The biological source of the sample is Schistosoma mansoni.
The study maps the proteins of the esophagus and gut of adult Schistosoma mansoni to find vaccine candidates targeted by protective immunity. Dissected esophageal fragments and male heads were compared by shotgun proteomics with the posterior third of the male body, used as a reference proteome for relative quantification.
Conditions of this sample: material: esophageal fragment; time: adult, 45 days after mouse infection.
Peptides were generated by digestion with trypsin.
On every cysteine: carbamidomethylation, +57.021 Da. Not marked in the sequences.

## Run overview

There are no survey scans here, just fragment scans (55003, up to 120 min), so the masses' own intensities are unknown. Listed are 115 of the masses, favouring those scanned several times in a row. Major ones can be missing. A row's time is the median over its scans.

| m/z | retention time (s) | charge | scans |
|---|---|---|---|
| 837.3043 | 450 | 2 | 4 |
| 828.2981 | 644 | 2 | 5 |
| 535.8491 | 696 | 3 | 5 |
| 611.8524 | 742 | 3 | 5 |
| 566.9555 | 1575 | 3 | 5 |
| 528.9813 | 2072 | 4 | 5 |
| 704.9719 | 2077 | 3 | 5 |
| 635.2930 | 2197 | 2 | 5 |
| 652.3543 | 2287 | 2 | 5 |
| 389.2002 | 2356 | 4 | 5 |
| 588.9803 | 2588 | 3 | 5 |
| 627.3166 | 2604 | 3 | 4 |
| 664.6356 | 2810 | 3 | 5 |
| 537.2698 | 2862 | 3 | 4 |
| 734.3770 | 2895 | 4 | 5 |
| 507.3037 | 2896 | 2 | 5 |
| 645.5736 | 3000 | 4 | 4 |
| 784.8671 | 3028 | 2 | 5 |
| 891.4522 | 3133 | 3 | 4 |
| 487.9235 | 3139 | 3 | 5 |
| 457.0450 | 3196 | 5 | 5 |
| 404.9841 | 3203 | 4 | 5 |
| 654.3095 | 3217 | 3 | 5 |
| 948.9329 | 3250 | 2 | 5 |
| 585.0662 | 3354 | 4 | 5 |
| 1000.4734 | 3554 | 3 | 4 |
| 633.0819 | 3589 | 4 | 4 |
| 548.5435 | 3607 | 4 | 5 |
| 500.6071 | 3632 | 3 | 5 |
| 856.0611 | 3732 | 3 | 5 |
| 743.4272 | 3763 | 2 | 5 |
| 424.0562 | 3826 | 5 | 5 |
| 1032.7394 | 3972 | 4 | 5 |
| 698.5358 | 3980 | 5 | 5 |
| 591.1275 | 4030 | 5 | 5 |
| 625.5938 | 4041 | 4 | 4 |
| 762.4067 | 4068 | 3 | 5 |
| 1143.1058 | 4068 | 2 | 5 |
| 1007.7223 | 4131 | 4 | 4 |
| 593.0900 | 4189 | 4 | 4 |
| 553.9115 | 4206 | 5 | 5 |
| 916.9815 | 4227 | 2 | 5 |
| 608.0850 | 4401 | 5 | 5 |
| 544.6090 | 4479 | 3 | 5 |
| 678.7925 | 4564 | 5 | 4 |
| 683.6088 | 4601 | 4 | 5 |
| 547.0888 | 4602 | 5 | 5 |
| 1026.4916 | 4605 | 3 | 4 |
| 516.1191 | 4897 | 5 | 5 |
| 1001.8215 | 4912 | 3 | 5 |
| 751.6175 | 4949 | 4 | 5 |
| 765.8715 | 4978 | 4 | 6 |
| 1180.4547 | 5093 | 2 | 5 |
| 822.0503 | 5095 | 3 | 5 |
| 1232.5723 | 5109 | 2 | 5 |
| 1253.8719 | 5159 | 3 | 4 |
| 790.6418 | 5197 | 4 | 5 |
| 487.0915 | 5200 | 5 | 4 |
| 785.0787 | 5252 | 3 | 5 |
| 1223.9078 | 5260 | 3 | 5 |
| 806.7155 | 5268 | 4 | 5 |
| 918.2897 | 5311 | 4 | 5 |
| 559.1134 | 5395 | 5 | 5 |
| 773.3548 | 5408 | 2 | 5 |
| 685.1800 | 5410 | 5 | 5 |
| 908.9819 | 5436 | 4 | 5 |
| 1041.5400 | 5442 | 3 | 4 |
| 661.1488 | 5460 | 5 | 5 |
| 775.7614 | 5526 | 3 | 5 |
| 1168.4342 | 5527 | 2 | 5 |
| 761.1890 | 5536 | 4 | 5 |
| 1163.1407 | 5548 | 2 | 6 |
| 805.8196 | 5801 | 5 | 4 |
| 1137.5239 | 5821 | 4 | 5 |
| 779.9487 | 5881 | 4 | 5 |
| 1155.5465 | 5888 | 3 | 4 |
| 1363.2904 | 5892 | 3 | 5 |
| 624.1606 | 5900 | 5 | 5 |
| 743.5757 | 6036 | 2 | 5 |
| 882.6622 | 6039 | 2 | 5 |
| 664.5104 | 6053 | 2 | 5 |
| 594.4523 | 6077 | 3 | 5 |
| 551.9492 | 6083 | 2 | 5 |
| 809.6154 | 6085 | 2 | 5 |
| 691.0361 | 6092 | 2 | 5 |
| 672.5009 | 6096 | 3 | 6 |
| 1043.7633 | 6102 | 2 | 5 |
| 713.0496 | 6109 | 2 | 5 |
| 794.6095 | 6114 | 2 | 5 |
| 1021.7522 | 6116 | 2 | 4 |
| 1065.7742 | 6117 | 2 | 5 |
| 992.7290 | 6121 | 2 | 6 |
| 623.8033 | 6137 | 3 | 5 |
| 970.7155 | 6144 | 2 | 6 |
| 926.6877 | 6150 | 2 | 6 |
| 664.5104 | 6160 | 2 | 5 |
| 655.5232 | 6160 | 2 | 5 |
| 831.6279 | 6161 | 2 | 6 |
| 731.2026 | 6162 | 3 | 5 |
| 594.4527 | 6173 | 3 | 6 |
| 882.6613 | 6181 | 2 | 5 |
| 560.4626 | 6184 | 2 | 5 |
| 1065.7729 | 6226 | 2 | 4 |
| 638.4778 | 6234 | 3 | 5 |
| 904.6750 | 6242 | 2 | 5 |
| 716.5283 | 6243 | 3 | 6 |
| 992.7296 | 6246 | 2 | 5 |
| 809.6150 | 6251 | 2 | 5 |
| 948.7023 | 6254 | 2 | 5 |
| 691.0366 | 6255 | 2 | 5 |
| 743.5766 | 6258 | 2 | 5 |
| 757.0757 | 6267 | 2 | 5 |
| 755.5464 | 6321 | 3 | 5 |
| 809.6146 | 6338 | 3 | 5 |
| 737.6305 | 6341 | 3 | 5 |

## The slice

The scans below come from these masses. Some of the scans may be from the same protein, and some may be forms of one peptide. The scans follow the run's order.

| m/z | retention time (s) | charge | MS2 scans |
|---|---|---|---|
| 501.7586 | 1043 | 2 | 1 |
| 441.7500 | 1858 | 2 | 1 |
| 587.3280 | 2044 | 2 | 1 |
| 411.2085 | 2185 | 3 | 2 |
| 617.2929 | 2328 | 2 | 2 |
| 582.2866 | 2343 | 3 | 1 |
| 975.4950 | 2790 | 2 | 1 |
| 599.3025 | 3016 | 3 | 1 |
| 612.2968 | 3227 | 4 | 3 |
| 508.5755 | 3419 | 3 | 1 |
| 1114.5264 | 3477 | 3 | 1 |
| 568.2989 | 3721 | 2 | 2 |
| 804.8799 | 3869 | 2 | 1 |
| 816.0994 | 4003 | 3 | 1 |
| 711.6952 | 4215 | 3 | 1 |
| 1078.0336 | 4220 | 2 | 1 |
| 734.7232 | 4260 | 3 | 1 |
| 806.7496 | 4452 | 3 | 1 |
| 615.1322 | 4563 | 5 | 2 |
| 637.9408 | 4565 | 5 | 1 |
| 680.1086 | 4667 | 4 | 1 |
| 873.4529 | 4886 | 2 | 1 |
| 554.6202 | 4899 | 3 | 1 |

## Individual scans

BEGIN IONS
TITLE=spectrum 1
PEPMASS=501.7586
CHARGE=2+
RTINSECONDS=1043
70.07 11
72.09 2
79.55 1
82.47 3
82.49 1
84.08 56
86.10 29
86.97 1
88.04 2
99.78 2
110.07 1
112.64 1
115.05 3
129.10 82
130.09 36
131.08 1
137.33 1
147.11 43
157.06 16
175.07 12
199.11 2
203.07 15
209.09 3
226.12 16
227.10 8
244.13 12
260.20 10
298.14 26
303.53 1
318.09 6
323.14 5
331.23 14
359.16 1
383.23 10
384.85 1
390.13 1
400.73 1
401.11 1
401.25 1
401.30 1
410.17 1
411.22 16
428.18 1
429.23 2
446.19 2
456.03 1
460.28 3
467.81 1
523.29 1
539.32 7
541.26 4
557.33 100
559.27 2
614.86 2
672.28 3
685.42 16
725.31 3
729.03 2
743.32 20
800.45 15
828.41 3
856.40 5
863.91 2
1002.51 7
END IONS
Interpreted peaks: 147.11 y1 +K; 260.20 y2 +L; 331.23 y3 +A; 460.28 y4 +E; 557.33 y5 +P; 685.42 y6 +K; 800.45 y7 +D; 400.73 y7++; 203.07 b2 +SD; 318.09 b3 +D; 446.19 b4 +K; 672.28 b6 +PE; 743.32 b7 +A; 856.40 b8 +L; 129.10 y1-H2O; 130.09 y1-NH3; 539.32 y5-H2O; 428.18 b4-H2O; 725.31 b7-H2O; 175.07 a2; 828.41 a8; 1002.51 parent; 199.11 int. PE-CO; 209.09 int. PE-H2O; 227.10 int. PE; 244.13 int. DK; 298.14 int. PEA; 359.16 int. DDK; 411.22 int. PEAL; 70.07 imm(P); 84.08 imm(K-NH3); 86.10 imm(L/I); 88.04 imm(D)
Hits: {"SDDKPEALK": 0.99}
Source protein: Adenylate kinase 2 (Smp_061940, A0A3Q0KGQ7)

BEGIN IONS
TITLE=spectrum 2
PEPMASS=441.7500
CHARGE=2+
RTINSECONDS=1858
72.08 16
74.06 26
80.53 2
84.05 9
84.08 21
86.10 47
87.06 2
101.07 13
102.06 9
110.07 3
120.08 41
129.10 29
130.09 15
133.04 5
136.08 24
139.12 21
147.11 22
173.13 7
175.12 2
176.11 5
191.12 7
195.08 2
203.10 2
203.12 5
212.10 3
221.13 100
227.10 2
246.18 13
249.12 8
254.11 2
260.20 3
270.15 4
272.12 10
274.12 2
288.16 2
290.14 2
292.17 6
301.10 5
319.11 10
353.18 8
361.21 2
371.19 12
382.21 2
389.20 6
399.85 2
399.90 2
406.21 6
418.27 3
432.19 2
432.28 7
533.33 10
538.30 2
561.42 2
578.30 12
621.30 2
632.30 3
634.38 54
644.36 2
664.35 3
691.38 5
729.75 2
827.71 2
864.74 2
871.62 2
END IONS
Interpreted peaks: 147.11 y1 +K; 246.18 y2 +V; 432.28 y4 +SV; 533.33 y5 +T; 634.38 y6 +T; 249.12 b2 +TF; 129.10 y1-H2O; 130.09 y1-NH3; 74.06 a1; 221.13 a2; 203.10 int. TT; 270.15 int. TSV-H2O; 272.12 int. TTS-H2O; 288.16 int. TSV; 290.14 int. TTS; 389.20 int. TTSV; 72.08 imm(V); 84.08 imm(K-NH3); 120.08 imm(F)
Hits: {"TFTTSVVK": 0.99}
Source protein: C2 domain-containing protein (A0A5K4F3F5)

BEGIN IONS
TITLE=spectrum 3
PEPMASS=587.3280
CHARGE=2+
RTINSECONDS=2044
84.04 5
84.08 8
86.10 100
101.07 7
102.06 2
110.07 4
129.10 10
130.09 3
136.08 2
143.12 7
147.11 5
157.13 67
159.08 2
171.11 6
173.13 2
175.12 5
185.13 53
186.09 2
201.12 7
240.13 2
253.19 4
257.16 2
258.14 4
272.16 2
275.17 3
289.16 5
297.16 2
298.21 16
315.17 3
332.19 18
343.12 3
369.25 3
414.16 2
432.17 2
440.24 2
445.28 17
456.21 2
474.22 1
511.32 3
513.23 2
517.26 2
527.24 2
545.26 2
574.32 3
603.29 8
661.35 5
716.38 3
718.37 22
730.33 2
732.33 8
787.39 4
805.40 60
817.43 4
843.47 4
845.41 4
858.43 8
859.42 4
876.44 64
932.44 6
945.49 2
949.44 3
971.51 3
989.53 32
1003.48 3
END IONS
Interpreted peaks: 147.11 y1 +K; 275.17 y2 +Q; 332.19 y3 +G; 445.28 y4 +L; 574.32 y5 +E; 661.35 y6 +S; 718.37 y7 +G; 805.40 y8 +S; 876.44 y9 +A; 989.53 y10 +I; 185.13 b2 +AI; 298.21 b3 +I; 369.25 b4 +A; 129.10 y1-H2O; 130.09 y1-NH3; 257.16 y2-H2O; 258.14 y2-NH3; 315.17 y3-NH3; 787.39 y8-H2O; 858.43 y9-H2O; 859.42 y9-NH3; 157.13 a2; 143.12 int. LG-CO; 159.08 int. AS; 171.11 int. LG; 186.09 int. GQ; 272.16 int. IAS; 84.04 imm(E-H2O); 84.08 imm(K-NH3); 86.10 imm(L/I); 101.07 imm(Q); 102.06 imm(E)
Hits: {"AIIASGSELGQK": 0.99}
Source protein: Adenylate kinase 2 (Smp_061940, A0A3Q0KGQ7)

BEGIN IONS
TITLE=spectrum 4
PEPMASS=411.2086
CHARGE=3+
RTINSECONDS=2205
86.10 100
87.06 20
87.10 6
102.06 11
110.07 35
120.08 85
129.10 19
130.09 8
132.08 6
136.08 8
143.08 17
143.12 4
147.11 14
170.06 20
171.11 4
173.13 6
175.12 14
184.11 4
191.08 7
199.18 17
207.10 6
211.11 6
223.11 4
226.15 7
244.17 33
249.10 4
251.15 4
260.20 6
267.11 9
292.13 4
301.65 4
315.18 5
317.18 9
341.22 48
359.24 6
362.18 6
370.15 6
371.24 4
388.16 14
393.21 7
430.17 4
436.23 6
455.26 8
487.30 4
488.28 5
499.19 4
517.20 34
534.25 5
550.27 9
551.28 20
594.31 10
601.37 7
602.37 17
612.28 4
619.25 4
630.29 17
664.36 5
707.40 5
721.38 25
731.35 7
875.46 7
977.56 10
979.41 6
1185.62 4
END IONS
Interpreted peaks: 147.11 y1 +K; 244.17 y2 +P; 341.22 y3 +P; 171.11 y3++; 455.26 y4 +N; 388.16 b3 +SYH; 517.20 b4 +E; 630.29 b5 +L; 129.10 y1-H2O; 130.09 y1-NH3; 226.15 y2-H2O; 370.15 b3-H2O; 499.19 b4-H2O; 612.28 b5-H2O; 534.25 b9-H2O++; 223.11 a2; 249.10 int. HE-H2O; 267.11 int. HE; 430.17 int. YHE; 86.10 imm(L/I); 87.06 imm(N); 102.06 imm(E); 110.07 imm(H); 120.08 imm(F); 136.08 imm(Y); 87.10 imm(L/I) isotope
Hits: {"SYHELFNPPK": 0.99}
Source protein: Adenylate kinase 2 (Smp_061940, A0A3Q0KGQ7)

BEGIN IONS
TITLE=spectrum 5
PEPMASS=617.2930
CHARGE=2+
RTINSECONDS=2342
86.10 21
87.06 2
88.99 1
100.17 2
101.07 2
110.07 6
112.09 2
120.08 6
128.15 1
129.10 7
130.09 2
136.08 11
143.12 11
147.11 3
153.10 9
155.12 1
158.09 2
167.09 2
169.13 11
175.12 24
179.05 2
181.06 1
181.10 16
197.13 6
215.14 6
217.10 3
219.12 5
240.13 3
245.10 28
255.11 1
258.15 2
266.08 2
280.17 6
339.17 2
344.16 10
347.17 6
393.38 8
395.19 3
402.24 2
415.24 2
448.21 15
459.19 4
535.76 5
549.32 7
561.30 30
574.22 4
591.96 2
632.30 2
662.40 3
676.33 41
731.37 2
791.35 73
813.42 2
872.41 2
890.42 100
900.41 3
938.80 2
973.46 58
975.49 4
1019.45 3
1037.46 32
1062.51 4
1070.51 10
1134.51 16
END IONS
Interpreted peaks: 175.12 y1 +R; 347.17 y3 +GD; 448.21 y4 +T; 561.30 y5 +I; 676.33 y6 +D; 791.35 y7 +D; 890.42 y8 +V; 1037.46 y9 +M[+15.9949]; 1134.51 y10 +P; 197.13 b2 +VP; 344.16 b3 +M[+15.9949]; 158.09 y1-NH3; 872.41 y8-H2O; 973.46 y9-CH4SO; 1019.45 y9-H2O; 1070.51 y10-CH4SO; 280.17 b3-CH4SO; 169.13 a2; 215.14 int. IT; 217.10 int. PM[+15.9949]-CO; 245.10 int. PM[+15.9949]; 459.19 int. PM[+15.9949]VD; 574.22 int. PM[+15.9949]VDD; 86.10 imm(L/I); 112.09 imm(R-NH3)
Hits: {"VPM[+15.9949]VDDITGDR": 0.99}
Source protein: Adenylate kinase 2 (Smp_061940, A0A3Q0KGQ7)

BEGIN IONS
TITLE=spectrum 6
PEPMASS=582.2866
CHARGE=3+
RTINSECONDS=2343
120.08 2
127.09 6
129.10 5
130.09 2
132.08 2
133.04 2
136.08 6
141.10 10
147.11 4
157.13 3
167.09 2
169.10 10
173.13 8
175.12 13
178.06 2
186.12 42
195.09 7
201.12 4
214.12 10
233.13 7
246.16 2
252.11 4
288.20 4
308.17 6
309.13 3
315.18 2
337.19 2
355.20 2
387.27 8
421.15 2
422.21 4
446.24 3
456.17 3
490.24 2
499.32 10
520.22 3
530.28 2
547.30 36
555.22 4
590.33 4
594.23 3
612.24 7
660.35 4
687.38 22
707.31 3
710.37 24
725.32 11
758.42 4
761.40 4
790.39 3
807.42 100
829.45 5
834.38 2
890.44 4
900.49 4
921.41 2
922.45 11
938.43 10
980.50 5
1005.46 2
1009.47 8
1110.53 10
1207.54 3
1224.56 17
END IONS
Interpreted peaks: 175.12 y1 +R; 288.20 y2 +I; 387.27 y3 +V; 547.30 y4 +C; 710.37 y5 +Y; 807.42 y6 +P; 922.45 y7 +D; 1009.47 y8 +S; 1110.53 y9 +T; 1224.56 y10 +N; 214.12 b2 +NV; 938.43 b9; 530.28 y4-NH3; 790.39 y6-NH3; 1207.54 y10-NH3; 921.41 b9-NH3; 186.12 a2; 167.09 int. GH-CO; 195.09 int. GH; 252.11 int. HN; 308.17 int. IGH; 309.13 int. GHN; 421.15 int. PYC; 422.21 int. IGHN; 520.22 int. PYCV; 133.04 imm(C(cam)); 136.08 imm(Y)
Hits: {"NVIGHNTSDPYCVIR": 0.99}
Source protein: C2 domain-containing protein (A0A5K4F3F5)

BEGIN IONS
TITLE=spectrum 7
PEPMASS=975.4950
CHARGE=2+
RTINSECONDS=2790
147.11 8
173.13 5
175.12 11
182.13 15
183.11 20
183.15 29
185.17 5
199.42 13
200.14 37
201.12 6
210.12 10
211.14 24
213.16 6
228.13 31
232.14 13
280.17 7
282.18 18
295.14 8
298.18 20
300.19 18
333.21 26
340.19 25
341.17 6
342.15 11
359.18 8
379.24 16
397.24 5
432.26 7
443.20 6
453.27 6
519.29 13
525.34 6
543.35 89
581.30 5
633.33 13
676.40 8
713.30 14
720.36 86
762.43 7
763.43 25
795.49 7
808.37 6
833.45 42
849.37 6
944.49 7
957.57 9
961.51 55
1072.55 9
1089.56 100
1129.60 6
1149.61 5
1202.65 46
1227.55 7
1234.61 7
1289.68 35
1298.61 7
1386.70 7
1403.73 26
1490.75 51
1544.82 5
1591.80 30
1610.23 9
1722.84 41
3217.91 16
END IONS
Interpreted peaks: 175.12 y1 +R; 232.14 y2 +G; 432.26 y4 +SL; 519.29 y5 +S; 633.33 y6 +N; 720.36 y7 +S; 833.45 y8 +I; 961.51 y9 +Q; 1089.56 y10 +Q; 1202.65 y11 +I; 1289.68 y12 +S; 1403.73 y13 +N; 1490.75 y14 +S; 1591.80 y15 +T; 1722.84 y16 +M; 228.13 b2 +QV; 359.18 b3 +M; 944.49 y9-NH3; 1072.55 y10-NH3; 1386.70 y13-NH3; 210.12 b2-H2O; 341.17 b3-H2O; 342.15 b3-NH3; 443.20 b4-NH3; 200.14 a2; 173.13 int. SI-CO; 183.11 int. SI-H2O; 201.12 int. SI
Hits: {"QVMTSNSIQQISNSSLGR": 0.90}
Source protein: C2 domain-containing protein (A0A5K4F3F5)

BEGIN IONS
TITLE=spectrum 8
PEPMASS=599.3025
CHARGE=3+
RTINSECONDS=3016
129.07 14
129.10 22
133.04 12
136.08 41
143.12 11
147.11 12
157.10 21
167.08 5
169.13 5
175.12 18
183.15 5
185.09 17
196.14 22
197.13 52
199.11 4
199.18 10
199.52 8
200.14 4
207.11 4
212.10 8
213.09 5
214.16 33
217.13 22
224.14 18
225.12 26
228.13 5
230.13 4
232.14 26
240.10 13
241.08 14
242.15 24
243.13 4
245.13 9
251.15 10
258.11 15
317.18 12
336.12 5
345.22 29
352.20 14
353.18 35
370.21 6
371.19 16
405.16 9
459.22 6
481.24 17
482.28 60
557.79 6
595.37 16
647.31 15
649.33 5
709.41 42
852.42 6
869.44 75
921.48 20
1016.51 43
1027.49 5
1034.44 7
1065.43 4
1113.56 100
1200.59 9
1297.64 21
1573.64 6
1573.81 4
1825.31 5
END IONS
Interpreted peaks: 175.12 y1 +R; 232.14 y2 +G; 345.22 y3 +L; 482.28 y4 +H; 595.37 y5 +I; 709.41 y6 +N; 869.44 y7 +C; 1016.51 y8 +F; 1113.56 y9 +P; 1200.59 y10 +S; 1297.64 y11 +P; 649.33 y11++; 242.15 b2 +QL; 370.21 b3 +Q; 852.42 y7-NH3; 224.14 b2-H2O; 225.12 b2-NH3; 352.20 b3-H2O; 353.18 b3-NH3; 481.24 b4-H2O; 214.16 a2; 157.10 int. PS-CO; 167.08 int. PS-H2O; 185.09 int. PS; 200.14 int. NI-CO; 217.13 int. PF-CO; 228.13 int. NI; 240.10 int. QE-H2O; 245.13 int. PF; 251.15 int. IH; 258.11 int. QE; 371.19 int. LQE; 405.16 int. PFC; 133.04 imm(C(cam))
Hits: {"QLQEPSPFCNIHLGR": 0.99}
Source protein: C2 domain-containing protein (A0A5K4F3F5)

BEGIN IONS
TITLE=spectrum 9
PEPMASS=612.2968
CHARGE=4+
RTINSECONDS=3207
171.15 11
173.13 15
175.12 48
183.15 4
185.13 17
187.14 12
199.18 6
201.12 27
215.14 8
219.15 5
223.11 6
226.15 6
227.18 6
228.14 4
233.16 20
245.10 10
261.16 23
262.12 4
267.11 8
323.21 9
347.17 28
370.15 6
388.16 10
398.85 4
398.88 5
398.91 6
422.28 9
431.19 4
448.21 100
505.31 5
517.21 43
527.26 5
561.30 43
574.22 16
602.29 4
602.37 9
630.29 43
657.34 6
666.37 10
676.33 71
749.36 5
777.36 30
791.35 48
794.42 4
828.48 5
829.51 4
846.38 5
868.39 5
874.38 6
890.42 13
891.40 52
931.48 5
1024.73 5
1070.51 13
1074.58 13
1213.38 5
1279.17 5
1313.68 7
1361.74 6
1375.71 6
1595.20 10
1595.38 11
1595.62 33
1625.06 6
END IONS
Relative to scan 5, this peptide measures about 1212.59 Da heavier. Shared peaks include scan 5's y1, y3, y4, y5, y6, y7 and y8.
Interpreted peaks: 175.12 y1 +R; 347.17 y3 +GD; 448.21 y4 +T; 561.30 y5 +I; 676.33 y6 +D; 791.35 y7 +D; 890.42 y8 +V; 388.16 b3 +SYH; 517.21 b4 +E; 630.29 b5 +L; 777.36 b6 +F; 891.40 b7 +N; 431.19 y4-NH3; 370.15 b3-H2O; 874.38 b7-NH3; 1070.51 b19-NH3++; 223.11 a2; 602.29 a5; 749.36 a6; 187.14 int. IT-CO; 215.14 int. IT; 226.15 int. PK; 233.16 int. LF-CO; 245.10 int. PM[+15.9949]; 261.16 int. LF; 262.12 int. FN; 267.11 int. HE; 323.21 int. PPK; 422.28 int. PPKV; 527.26 int. HELF; 574.22 int. PM[+15.9949]VDD
Hits: {"SYHELFNPPKVPM[+15.9949]VDDITGDR": 0.99}
Source protein: Adenylate kinase 2 (Smp_061940, A0A3Q0KGQ7)

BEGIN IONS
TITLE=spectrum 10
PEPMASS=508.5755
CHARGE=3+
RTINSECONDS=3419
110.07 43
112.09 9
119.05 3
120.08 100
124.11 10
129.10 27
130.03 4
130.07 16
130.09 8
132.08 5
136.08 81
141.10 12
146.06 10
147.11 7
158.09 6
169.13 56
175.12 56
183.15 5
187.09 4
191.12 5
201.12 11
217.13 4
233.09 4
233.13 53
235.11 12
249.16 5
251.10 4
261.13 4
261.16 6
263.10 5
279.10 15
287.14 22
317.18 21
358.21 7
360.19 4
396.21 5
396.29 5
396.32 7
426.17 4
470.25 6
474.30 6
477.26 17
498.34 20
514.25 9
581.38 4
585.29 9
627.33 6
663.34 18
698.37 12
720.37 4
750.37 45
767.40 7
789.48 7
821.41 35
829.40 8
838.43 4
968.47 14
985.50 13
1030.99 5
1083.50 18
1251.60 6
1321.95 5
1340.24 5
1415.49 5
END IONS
Interpreted peaks: 175.12 y1 +R; 767.40 y5; 838.43 y6 +A; 985.50 y7 +F; 261.13 b2 +M[+15.9949]L; 158.09 y1-NH3; 477.26 y3-NH3; 663.34 y4-NH3; 750.37 y5-NH3; 821.41 y6-NH3; 968.47 y7-NH3; 1083.50 y8-NH3; 360.19 b3-CH4SO; 233.13 a2; 235.11 int. DF-CO; 251.10 int. YD-CO; 263.10 int. DF; 279.10 int. YD; 112.09 imm(R-NH3); 120.08 imm(F); 136.08 imm(Y)
Hits: {"M[+15.9949]LYDFASWYRR": 0.99}
Source protein: Adenylate kinase 2 (Smp_061940, A0A3Q0KGQ7)

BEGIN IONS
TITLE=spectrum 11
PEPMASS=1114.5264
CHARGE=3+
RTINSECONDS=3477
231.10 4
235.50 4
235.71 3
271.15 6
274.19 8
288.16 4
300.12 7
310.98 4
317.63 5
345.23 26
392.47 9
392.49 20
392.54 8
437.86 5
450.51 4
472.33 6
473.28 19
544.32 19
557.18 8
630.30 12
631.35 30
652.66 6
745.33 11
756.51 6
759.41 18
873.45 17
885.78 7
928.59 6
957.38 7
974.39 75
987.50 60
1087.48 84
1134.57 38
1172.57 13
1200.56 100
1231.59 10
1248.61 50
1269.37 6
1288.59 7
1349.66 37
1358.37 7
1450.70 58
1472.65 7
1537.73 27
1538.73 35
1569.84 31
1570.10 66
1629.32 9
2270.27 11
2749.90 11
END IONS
Interpreted peaks: 274.19 y2 +VR; 345.23 y3 +A; 473.28 y4 +Q; 544.32 y5 +A; 631.35 y6 +S; 759.41 y7 +Q; 873.45 y8 +N; 987.50 y9 +N; 1134.57 y10 +F; 1248.61 y11 +N; 1349.66 y12 +T; 1450.70 y13 +T; 1537.73 y14 +S; 271.15 b2 +NR; 630.30 b5 +FPD; 745.33 b6 +D; 974.39 b8 +ND; 1087.48 b9 +I; 1200.56 b10 +I; 1231.59 y11-NH3; 1172.57 a10; 231.10 int. TE; 288.16 int. ISS; 557.18 int. PDDND; 1538.73 y14 isotope
Hits: {"NRFPDDNDIISSTESLSTTNFNNQSAQAVR": 0.99}
Source protein: C2 domain-containing protein (A0A5K4F3F5)

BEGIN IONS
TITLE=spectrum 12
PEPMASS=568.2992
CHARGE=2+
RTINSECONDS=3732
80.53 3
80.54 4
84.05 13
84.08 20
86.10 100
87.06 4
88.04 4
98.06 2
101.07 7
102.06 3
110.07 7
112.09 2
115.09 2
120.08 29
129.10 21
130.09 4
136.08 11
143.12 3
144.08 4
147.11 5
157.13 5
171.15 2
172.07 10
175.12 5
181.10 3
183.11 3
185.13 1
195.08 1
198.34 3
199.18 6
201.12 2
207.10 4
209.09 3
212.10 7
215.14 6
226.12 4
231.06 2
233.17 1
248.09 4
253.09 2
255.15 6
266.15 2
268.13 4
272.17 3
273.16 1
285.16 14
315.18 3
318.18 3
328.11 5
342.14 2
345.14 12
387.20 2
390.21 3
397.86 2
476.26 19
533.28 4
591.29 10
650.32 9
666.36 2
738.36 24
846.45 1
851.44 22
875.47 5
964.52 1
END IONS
Interpreted peaks: 175.12 y1 +R; 272.17 y2 +P; 476.26 y4 +GF; 591.29 y5 +D; 738.36 y6 +F; 851.44 y7 +L; 964.52 y8 +L; 172.07 b2 +NG; 285.16 b3 +L; 255.15 y2-NH3; 268.13 b3-NH3; 87.06 a1; 144.08 a2; 86.10 imm(L/I); 88.04 imm(D); 112.09 imm(R-NH3); 120.08 imm(F)
Hits: {"NGLLFDGFPR": 0.99}
Source protein: Adenylate kinase 2 (Smp_061940, A0A3Q0KGQ7)
Further peaks fit a co-eluting peptide: FSVKGFPTILIFGDNKNSPKPYTGGR, charge 5, m/z 568.91; its peaks: 390.21 y4; 650.32 y6; 666.36 b6; 875.47 y8

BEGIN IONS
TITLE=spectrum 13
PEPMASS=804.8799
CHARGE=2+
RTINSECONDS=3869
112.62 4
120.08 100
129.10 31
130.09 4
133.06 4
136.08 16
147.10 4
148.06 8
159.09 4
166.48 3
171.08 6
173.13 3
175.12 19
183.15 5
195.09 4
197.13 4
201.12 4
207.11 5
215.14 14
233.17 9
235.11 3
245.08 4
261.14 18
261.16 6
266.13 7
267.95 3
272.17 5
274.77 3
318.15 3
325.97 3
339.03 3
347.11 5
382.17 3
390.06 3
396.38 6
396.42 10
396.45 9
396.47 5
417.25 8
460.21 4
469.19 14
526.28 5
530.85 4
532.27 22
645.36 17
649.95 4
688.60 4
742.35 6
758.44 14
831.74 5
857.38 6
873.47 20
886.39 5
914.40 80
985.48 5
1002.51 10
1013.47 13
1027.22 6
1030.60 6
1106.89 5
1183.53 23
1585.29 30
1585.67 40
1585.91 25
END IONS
Interpreted peaks: 148.06 y1 +E; 261.14 y2 +I; 266.13 b2 +HQ; 526.28 b4 +LF; 742.35 b6 +TD; 857.38 b7 +D; 914.40 b8 +G; 1013.47 b9 +V; 1183.53 b11-H2O; 985.48 a9; 120.08 imm(F)
Hits: {"HQLFTDDGVTSFIE": 0.99}
Source protein: IMD domain-containing protein (A0A5K4ECM2)

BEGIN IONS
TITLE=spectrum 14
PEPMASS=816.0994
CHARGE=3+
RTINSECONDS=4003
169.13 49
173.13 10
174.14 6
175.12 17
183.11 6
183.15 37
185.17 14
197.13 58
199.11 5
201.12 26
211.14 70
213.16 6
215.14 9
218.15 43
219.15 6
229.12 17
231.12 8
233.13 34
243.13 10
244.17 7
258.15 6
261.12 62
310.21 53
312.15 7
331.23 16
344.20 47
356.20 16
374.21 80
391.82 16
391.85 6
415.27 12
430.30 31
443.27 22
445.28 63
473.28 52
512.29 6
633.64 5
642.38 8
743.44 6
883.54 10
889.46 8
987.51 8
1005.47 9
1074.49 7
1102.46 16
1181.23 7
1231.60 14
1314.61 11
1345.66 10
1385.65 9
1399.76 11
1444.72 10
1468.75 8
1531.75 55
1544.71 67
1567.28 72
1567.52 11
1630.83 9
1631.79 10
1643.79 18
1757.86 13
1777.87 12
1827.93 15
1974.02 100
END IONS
Interpreted peaks: 218.15 y2 +AK; 331.23 y3 +L; 430.30 y4 +V; 642.38 y6 +PD; 1345.66 y12; 1444.72 y13 +V; 1531.75 y14 +S; 1630.83 y15 +V; 889.46 y16++ +F; 1974.02 y18 +PV; 987.51 y18++; 261.12 b2 +YP; 374.21 b3 +L; 473.28 b4 +V; 201.12 y2-NH3; 356.20 b3-H2O; 233.13 a2; 445.28 a4; 310.21 int. PLV; 312.15 int. PDV; 344.20 int. PVF; 443.27 int. VPVF
Hits: {"YPLVPVFVSVDSERDTPDVLAK": 0.99}
Source protein: Sco1-related (A0A3Q0KE99)

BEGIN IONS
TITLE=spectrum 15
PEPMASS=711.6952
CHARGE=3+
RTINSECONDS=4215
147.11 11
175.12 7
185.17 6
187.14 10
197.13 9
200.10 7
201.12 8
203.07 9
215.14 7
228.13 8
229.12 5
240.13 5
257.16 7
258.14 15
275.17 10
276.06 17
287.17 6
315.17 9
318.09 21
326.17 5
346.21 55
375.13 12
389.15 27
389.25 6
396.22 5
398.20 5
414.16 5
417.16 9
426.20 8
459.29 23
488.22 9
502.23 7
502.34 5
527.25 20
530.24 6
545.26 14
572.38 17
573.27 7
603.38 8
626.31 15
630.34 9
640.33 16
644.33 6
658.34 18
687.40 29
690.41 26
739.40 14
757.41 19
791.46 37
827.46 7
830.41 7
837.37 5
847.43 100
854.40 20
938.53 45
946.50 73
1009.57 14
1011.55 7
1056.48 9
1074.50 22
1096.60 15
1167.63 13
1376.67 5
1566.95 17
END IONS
Interpreted peaks: 275.17 y2 +QK; 346.21 y3 +A; 459.29 y4 +I; 572.38 y5 +L; 687.40 y6 +D; 847.43 y7 +C; 946.50 y8 +V; 1376.67 y12; 215.14 b2 +IT; 545.26 b6; 658.34 b7 +L; 757.41 b8 +V; 1074.50 b11 +SDD; 257.16 y2-H2O; 258.14 y2-NH3; 830.41 y7-NH3; 197.13 b2-H2O; 326.17 b3-H2O; 527.25 b6-H2O; 640.33 b7-H2O; 739.40 b8-H2O; 1056.48 b11-H2O; 187.14 a2; 630.34 a7; 200.10 int. AQ; 201.12 int. DI-CO; 203.07 int. SD; 228.13 int. GGL; 229.12 int. DI; 276.06 int. CD; 315.17 int. SGGL; 318.09 int. SDD; 375.13 int. VCD; 389.15 int. CDL; 417.16 int. VSDD; 488.22 int. DIVC
Hits: {"ITESGGLVSDDIVCDLIAQK": 0.99}
Source protein: Adenylate kinase 2 (Smp_061940, A0A3Q0KGQ7)

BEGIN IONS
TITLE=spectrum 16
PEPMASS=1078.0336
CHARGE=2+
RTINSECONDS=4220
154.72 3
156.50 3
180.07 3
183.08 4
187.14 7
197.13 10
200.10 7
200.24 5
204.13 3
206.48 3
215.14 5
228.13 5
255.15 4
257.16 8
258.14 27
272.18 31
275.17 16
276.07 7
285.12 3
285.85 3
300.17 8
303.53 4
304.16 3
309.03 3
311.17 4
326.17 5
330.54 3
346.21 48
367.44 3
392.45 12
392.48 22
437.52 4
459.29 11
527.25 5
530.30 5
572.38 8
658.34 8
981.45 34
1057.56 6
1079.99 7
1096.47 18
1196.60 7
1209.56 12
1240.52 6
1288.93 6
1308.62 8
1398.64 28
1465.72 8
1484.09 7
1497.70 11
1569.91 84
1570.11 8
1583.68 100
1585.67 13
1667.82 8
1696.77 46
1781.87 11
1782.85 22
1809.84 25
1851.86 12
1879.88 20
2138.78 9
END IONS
Relative to scan 15, the neutral mass is about 21.99 Da heavier. Recurring here: that scan's b2, b7, y2, y3, y4 and y5. Shifted by that mass: scan 15's b11 to 1096.47, y12 to 1398.64.
Interpreted peaks: 275.17 y2 +QK; 346.21 y3 +A; 459.29 y4 +I; 572.38 y5 +L; 1398.64 y12; 1497.70 y13 +V; 1667.82 y15 +GL; 215.14 b2 +IT; 658.34 b7; 981.45 b10 +VSD[+21.9819]; 1096.47 b11 +D; 1209.56 b12 +I; 1308.62 b13 +V; 1583.68 b15 +CD; 1696.77 b16 +L; 1809.84 b17 +I; 257.16 y2-H2O; 258.14 y2-NH3; 197.13 b2-H2O; 326.17 b3-H2O; 527.25 b6-H2O; 187.14 a2; 200.10 int. AQ; 228.13 int. GGL; 276.07 int. CD
Hits: {"ITESGGLVSDDIVCDLIAQK + a sodium ion in place of a proton (+21.982 Da) (site open)": 0.90}
Source protein: Adenylate kinase 2 (Smp_061940, A0A3Q0KGQ7)

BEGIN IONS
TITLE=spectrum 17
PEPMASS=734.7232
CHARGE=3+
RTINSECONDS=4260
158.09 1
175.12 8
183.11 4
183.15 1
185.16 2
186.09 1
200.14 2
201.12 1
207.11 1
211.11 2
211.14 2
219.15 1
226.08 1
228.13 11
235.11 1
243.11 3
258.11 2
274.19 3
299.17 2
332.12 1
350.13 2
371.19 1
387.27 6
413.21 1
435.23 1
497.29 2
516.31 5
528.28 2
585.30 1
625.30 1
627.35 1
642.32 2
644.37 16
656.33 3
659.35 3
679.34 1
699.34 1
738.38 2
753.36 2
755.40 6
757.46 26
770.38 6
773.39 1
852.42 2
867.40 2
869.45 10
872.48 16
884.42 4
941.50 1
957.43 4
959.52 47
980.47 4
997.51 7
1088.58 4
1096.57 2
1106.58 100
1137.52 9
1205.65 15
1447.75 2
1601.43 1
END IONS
Interpreted peaks: 175.12 y1 +R; 274.19 y2 +V; 387.27 y3 +L; 516.31 y4 +E; 644.37 y5 +Q; 757.46 y6 +I; 872.48 y7 +D; 959.52 y8 +S; 1106.58 y9 +F; 1205.65 y10 +V; 1447.75 y12 +NQ; 228.13 b2 +IN; 299.17 b3 +A; 413.21 b4 +N; 656.33 b6 +KD; 755.40 b7 +V; 869.45 b8 +N; 435.23 b8++; 997.51 b9 +Q; 1096.57 b10 +V; 158.09 y1-NH3; 627.35 y5-NH3; 941.50 y8-H2O; 1088.58 y9-H2O; 211.11 b2-NH3; 738.38 b7-NH3; 852.42 b8-NH3; 980.47 b9-NH3; 200.14 a2; 186.09 int. NA; 207.11 int. FS-CO; 235.11 int. FS; 243.11 int. NQ; 258.11 int. QE; 332.12 int. FSD-H2O; 350.13 int. FSD; 371.19 int. IQE
Hits: {"INANKDVNQVFSDIQELVR": 0.99}
Source protein: Adenylate kinase 2 (Smp_061940, A0A3Q0KGQ7)

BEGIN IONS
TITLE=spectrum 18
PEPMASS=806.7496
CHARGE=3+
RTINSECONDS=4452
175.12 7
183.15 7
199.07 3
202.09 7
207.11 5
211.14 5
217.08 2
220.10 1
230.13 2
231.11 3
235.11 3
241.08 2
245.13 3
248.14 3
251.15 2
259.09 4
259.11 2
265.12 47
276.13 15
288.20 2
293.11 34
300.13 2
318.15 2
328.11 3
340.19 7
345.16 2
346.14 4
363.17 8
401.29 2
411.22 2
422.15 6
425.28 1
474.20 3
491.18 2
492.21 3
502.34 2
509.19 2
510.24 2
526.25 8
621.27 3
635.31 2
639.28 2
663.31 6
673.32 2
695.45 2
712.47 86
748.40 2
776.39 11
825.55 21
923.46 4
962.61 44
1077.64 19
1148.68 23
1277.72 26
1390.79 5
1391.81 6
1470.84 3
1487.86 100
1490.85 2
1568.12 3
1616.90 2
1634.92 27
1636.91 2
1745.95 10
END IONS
Interpreted peaks: 175.12 y1 +R; 288.20 y2 +L; 401.29 y3 +I; 502.34 y4 +T; 712.47 y6 +PL; 825.55 y7 +L; 962.61 y8 +H; 1077.64 y9 +D; 1148.68 y10 +A; 1277.72 y11 +E; 1390.79 y12 +I; 1487.86 y13 +P; 1634.92 y14 +F; 293.11 b2 +YE; 422.15 b3 +E; 509.19 b4 +S; 695.45 y6-NH3; 1470.84 y13-NH3; 1616.90 y14-H2O; 1745.95 y15-NH3; 491.18 b4-H2O; 265.12 a2; 183.15 int. PI-CO; 199.07 int. ES-H2O; 207.11 int. SF-CO; 211.14 int. PI; 217.08 int. ES; 235.11 int. SF; 241.08 int. EE-H2O; 245.13 int. FP; 248.14 int. FQ-CO; 251.15 int. HL; 259.09 int. EE; 276.13 int. FQ; 340.19 int. PIE; 345.16 int. SFQ-H2O; 363.17 int. SFQ; 411.22 int. PIEA; 425.28 int. LPLT; 492.21 int. ESFQ; 510.24 int. SFQF; 526.25 int. PIEAD; 663.31 int. PIEADH
Hits: {"YEESFQFPIEADHLPLTILR": 0.99}
Source protein: C2 domain-containing protein (A0A5K4F3F5)

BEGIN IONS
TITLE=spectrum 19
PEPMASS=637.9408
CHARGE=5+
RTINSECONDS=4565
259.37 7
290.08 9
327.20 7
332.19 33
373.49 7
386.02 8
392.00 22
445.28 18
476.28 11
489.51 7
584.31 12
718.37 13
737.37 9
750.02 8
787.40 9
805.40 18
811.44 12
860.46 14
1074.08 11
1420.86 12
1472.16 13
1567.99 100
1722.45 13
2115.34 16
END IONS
Compared with scan 3, the neutral mass is about 2012.03 Da heavier. The peaks in common include scan 3's y3, y4, y7 and y8.
Interpreted peaks: 332.19 y3 +GQK; 445.28 y4 +L; 718.37 y7 +GSE; 805.40 y8 +S; 860.46 b7; 787.40 y8-H2O
Hits: {"IAERYNICHLSTGDILRAIIASGSELGQK": 0.60}
Source protein: Adenylate kinase 2 (Smp_061940, A0A3Q0KGQ7), if the peptide is right

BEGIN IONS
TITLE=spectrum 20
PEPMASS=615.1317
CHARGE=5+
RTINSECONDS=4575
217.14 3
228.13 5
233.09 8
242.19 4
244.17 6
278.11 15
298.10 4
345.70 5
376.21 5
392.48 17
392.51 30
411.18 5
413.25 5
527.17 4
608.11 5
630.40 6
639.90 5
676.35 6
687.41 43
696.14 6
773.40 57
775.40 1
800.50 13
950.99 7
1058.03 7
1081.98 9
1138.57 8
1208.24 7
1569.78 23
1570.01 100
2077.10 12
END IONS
Interpreted peaks: 630.40 y5; 687.41 y6 +G; 800.50 y7 +L; 278.11 b2 +YN
Hits: {"YNICHLSTGDILRAIIASGSELGQKVQK": 0.60}
Source protein: Adenylate kinase 2 (Smp_061940, A0A3Q0KGQ7), if the peptide is right

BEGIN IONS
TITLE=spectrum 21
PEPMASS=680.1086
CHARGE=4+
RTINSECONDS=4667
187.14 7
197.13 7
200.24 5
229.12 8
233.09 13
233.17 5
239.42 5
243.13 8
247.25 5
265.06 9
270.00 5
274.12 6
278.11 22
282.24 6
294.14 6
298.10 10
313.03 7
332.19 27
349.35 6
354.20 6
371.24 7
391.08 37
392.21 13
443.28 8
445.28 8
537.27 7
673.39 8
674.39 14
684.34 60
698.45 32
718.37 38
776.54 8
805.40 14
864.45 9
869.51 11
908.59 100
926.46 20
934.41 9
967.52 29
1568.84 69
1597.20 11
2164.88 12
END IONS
Interpreted peaks: 332.19 y3 +GQK; 445.28 y4 +L; 718.37 y7 +GSE; 805.40 y8 +S; 278.11 b2 +YN; 864.45 b15++
Hits: {"YNICHLSTGDILRAIIASGSELGQK via the M+1 peak": 0.90}
Source protein: Adenylate kinase 2 (Smp_061940, A0A3Q0KGQ7)

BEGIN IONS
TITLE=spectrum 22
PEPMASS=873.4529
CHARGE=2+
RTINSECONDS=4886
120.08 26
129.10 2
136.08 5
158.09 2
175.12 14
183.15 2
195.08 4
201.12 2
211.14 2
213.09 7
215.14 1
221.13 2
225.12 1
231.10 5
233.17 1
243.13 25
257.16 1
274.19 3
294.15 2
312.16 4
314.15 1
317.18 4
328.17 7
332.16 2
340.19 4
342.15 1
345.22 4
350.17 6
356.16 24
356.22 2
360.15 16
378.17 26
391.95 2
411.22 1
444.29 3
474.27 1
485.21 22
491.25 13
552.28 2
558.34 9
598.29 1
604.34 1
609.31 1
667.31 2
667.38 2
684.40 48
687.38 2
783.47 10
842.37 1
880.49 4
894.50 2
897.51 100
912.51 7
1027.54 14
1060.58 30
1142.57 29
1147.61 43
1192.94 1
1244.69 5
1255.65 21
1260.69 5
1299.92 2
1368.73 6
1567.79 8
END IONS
Interpreted peaks: 175.12 y1 +R; 274.19 y2 +V; 345.22 y3 +A; 474.27 y4 +E; 684.40 y6 +PI; 783.47 y7 +V; 912.51 y8 +E; 1027.54 y9 +D; 1142.57 y10 +D; 1255.65 y11 +L; 1368.73 y12 +L; 231.10 b2 +[+42.0106]-ST; 378.17 b3 +F; 491.25 b4 +L; 604.34 b5 +L; 158.09 y1-NH3; 257.16 y2-NH3; 667.38 y6-NH3; 894.50 y8-H2O; 213.09 b2-H2O; 360.15 b3-H2O; 350.17 a3; 183.15 int. PI-CO; 211.14 int. PI; 215.14 int. IE-CO; 225.12 int. IE-H2O; 243.13 int. IE; 340.19 int. PIE; 411.22 int. PIEA; 120.08 imm(F)
Hits: {"[+42.0106]-STFLLDDEVPIEAVR": 0.99}
Source protein: Putative 60s ribosomal protein L7a (A0A3Q0KV62)

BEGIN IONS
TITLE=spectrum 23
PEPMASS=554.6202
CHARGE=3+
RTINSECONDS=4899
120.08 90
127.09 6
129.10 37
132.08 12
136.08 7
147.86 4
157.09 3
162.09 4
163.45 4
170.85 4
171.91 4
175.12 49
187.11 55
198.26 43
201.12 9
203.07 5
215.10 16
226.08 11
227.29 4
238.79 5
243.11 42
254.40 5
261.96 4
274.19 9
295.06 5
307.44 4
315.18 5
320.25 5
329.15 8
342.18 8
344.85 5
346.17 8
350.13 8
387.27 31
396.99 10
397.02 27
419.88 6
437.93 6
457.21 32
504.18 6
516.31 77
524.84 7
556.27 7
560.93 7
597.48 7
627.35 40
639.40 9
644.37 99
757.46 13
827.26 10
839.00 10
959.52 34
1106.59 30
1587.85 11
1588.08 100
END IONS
Compared with scan 17, the neutral mass is about 540.31 Da lighter. Shared peaks include scan 17's y1, y2, y3, y4, y5, y6, y8 and y9. Shifted by that mass: scan 17's b7 to 215.10 (b2 here), b8 to 329.15 (b3 here), b9 to 457.21 (b4 here), b10 to 556.27 (b5 here).
Interpreted peaks: 175.12 y1 +R; 274.19 y2 +V; 387.27 y3 +L; 516.31 y4 +E; 644.37 y5 +Q; 757.46 y6 +I; 959.52 y8 +SD; 1106.59 y9 +F; 215.10 b2 +DV; 329.15 b3 +N; 457.21 b4 +Q; 556.27 b5 +V; 627.35 y5-NH3; 187.11 a2; 203.07 int. SD; 243.11 int. NQ; 342.18 int. VNQ; 350.13 int. FSD; 120.08 imm(F)
Hits: {"DVNQVFSDIQELVR": 0.99}
Source protein: Adenylate kinase 2 (Smp_061940, A0A3Q0KGQ7)

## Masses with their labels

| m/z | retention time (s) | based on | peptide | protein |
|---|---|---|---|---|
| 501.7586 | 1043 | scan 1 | SDDKPEALK | Smp_061940 |
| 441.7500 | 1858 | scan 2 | TFTTSVVK | C2 domain-containing protein (A0A5K4F3F5) |
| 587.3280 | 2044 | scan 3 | AIIASGSELGQK | Smp_061940 |
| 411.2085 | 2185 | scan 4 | SYHELFNPPK | Smp_061940 |
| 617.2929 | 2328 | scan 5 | VPM[+15.9949]VDDITGDR | Smp_061940 |
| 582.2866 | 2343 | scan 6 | NVIGHNTSDPYCVIR | C2 domain-containing protein (A0A5K4F3F5) |
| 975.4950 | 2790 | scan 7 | QVMTSNSIQQISNSSLGR | C2 domain-containing protein (A0A5K4F3F5) |
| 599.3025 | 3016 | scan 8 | QLQEPSPFCNIHLGR | C2 domain-containing protein (A0A5K4F3F5) |
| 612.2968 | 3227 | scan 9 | SYHELFNPPKVPM[+15.9949]VDDITGDR | Smp_061940 |
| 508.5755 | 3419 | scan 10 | M[+15.9949]LYDFASWYRR | Smp_061940 |
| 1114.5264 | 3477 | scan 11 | NRFPDDNDIISSTESLSTTNFNNQSAQAVR | C2 domain-containing protein (A0A5K4F3F5) |
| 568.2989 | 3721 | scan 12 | NGLLFDGFPR | Smp_061940 |
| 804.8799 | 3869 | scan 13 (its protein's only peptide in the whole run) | HQLFTDDGVTSFIE | IMD domain-containing protein (A0A5K4ECM2) (rests on one peptide) |
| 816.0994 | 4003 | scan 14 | YPLVPVFVSVDSERDTPDVLAK | Sco1-related (A0A3Q0KE99) |
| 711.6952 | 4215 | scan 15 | ITESGGLVSDDIVCDLIAQK | Smp_061940 |
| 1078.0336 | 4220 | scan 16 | ITESGGLVSDDIVCDLIAQK with a sodium ion in place of a proton (+21.982 Da) (unlocalised) | Smp_061940 |
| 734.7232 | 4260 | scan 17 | INANKDVNQVFSDIQELVR | Smp_061940 |
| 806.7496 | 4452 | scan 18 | YEESFQFPIEADHLPLTILR | C2 domain-containing protein (A0A5K4F3F5) |
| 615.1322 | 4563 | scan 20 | YNICHLSTGDILRAIIASGSELGQKVQK (uncertain) | Smp_061940, if the peptide is right |
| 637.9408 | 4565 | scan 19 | IAERYNICHLSTGDILRAIIASGSELGQK (uncertain) | Smp_061940, if the peptide is right |
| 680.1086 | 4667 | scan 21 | YNICHLSTGDILRAIIASGSELGQK via the M+1 peak | Smp_061940 |
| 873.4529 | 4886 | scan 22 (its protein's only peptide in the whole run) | [+42.0106]-STFLLDDEVPIEAVR | Putative 60s ribosomal protein L7a (A0A3Q0KV62) (rests on one peptide) |
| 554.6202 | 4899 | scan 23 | DVNQVFSDIQELVR | Smp_061940 |

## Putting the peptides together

- Scans 1, 3, 4, 5, 9, 10, 12, 15, 16, 17, 21 and 23: 11 peptides of Adenylate kinase 2 (Smp_061940, A0A3Q0KGQ7). These scans cover residues 1-11, 43-67, 71-90, 98-107, 155-175, 180-188 and 214-232 of its 239 residues. Scans 19 and 20 may belong here too.
- Scans 2, 6, 7, 8, 11 and 18: 6 peptides of C2 domain-containing protein (A0A5K4F3F5). These scans cover residues 315-329, 334-341, 464-478, 616-663 and 729-748 of its 796 residues.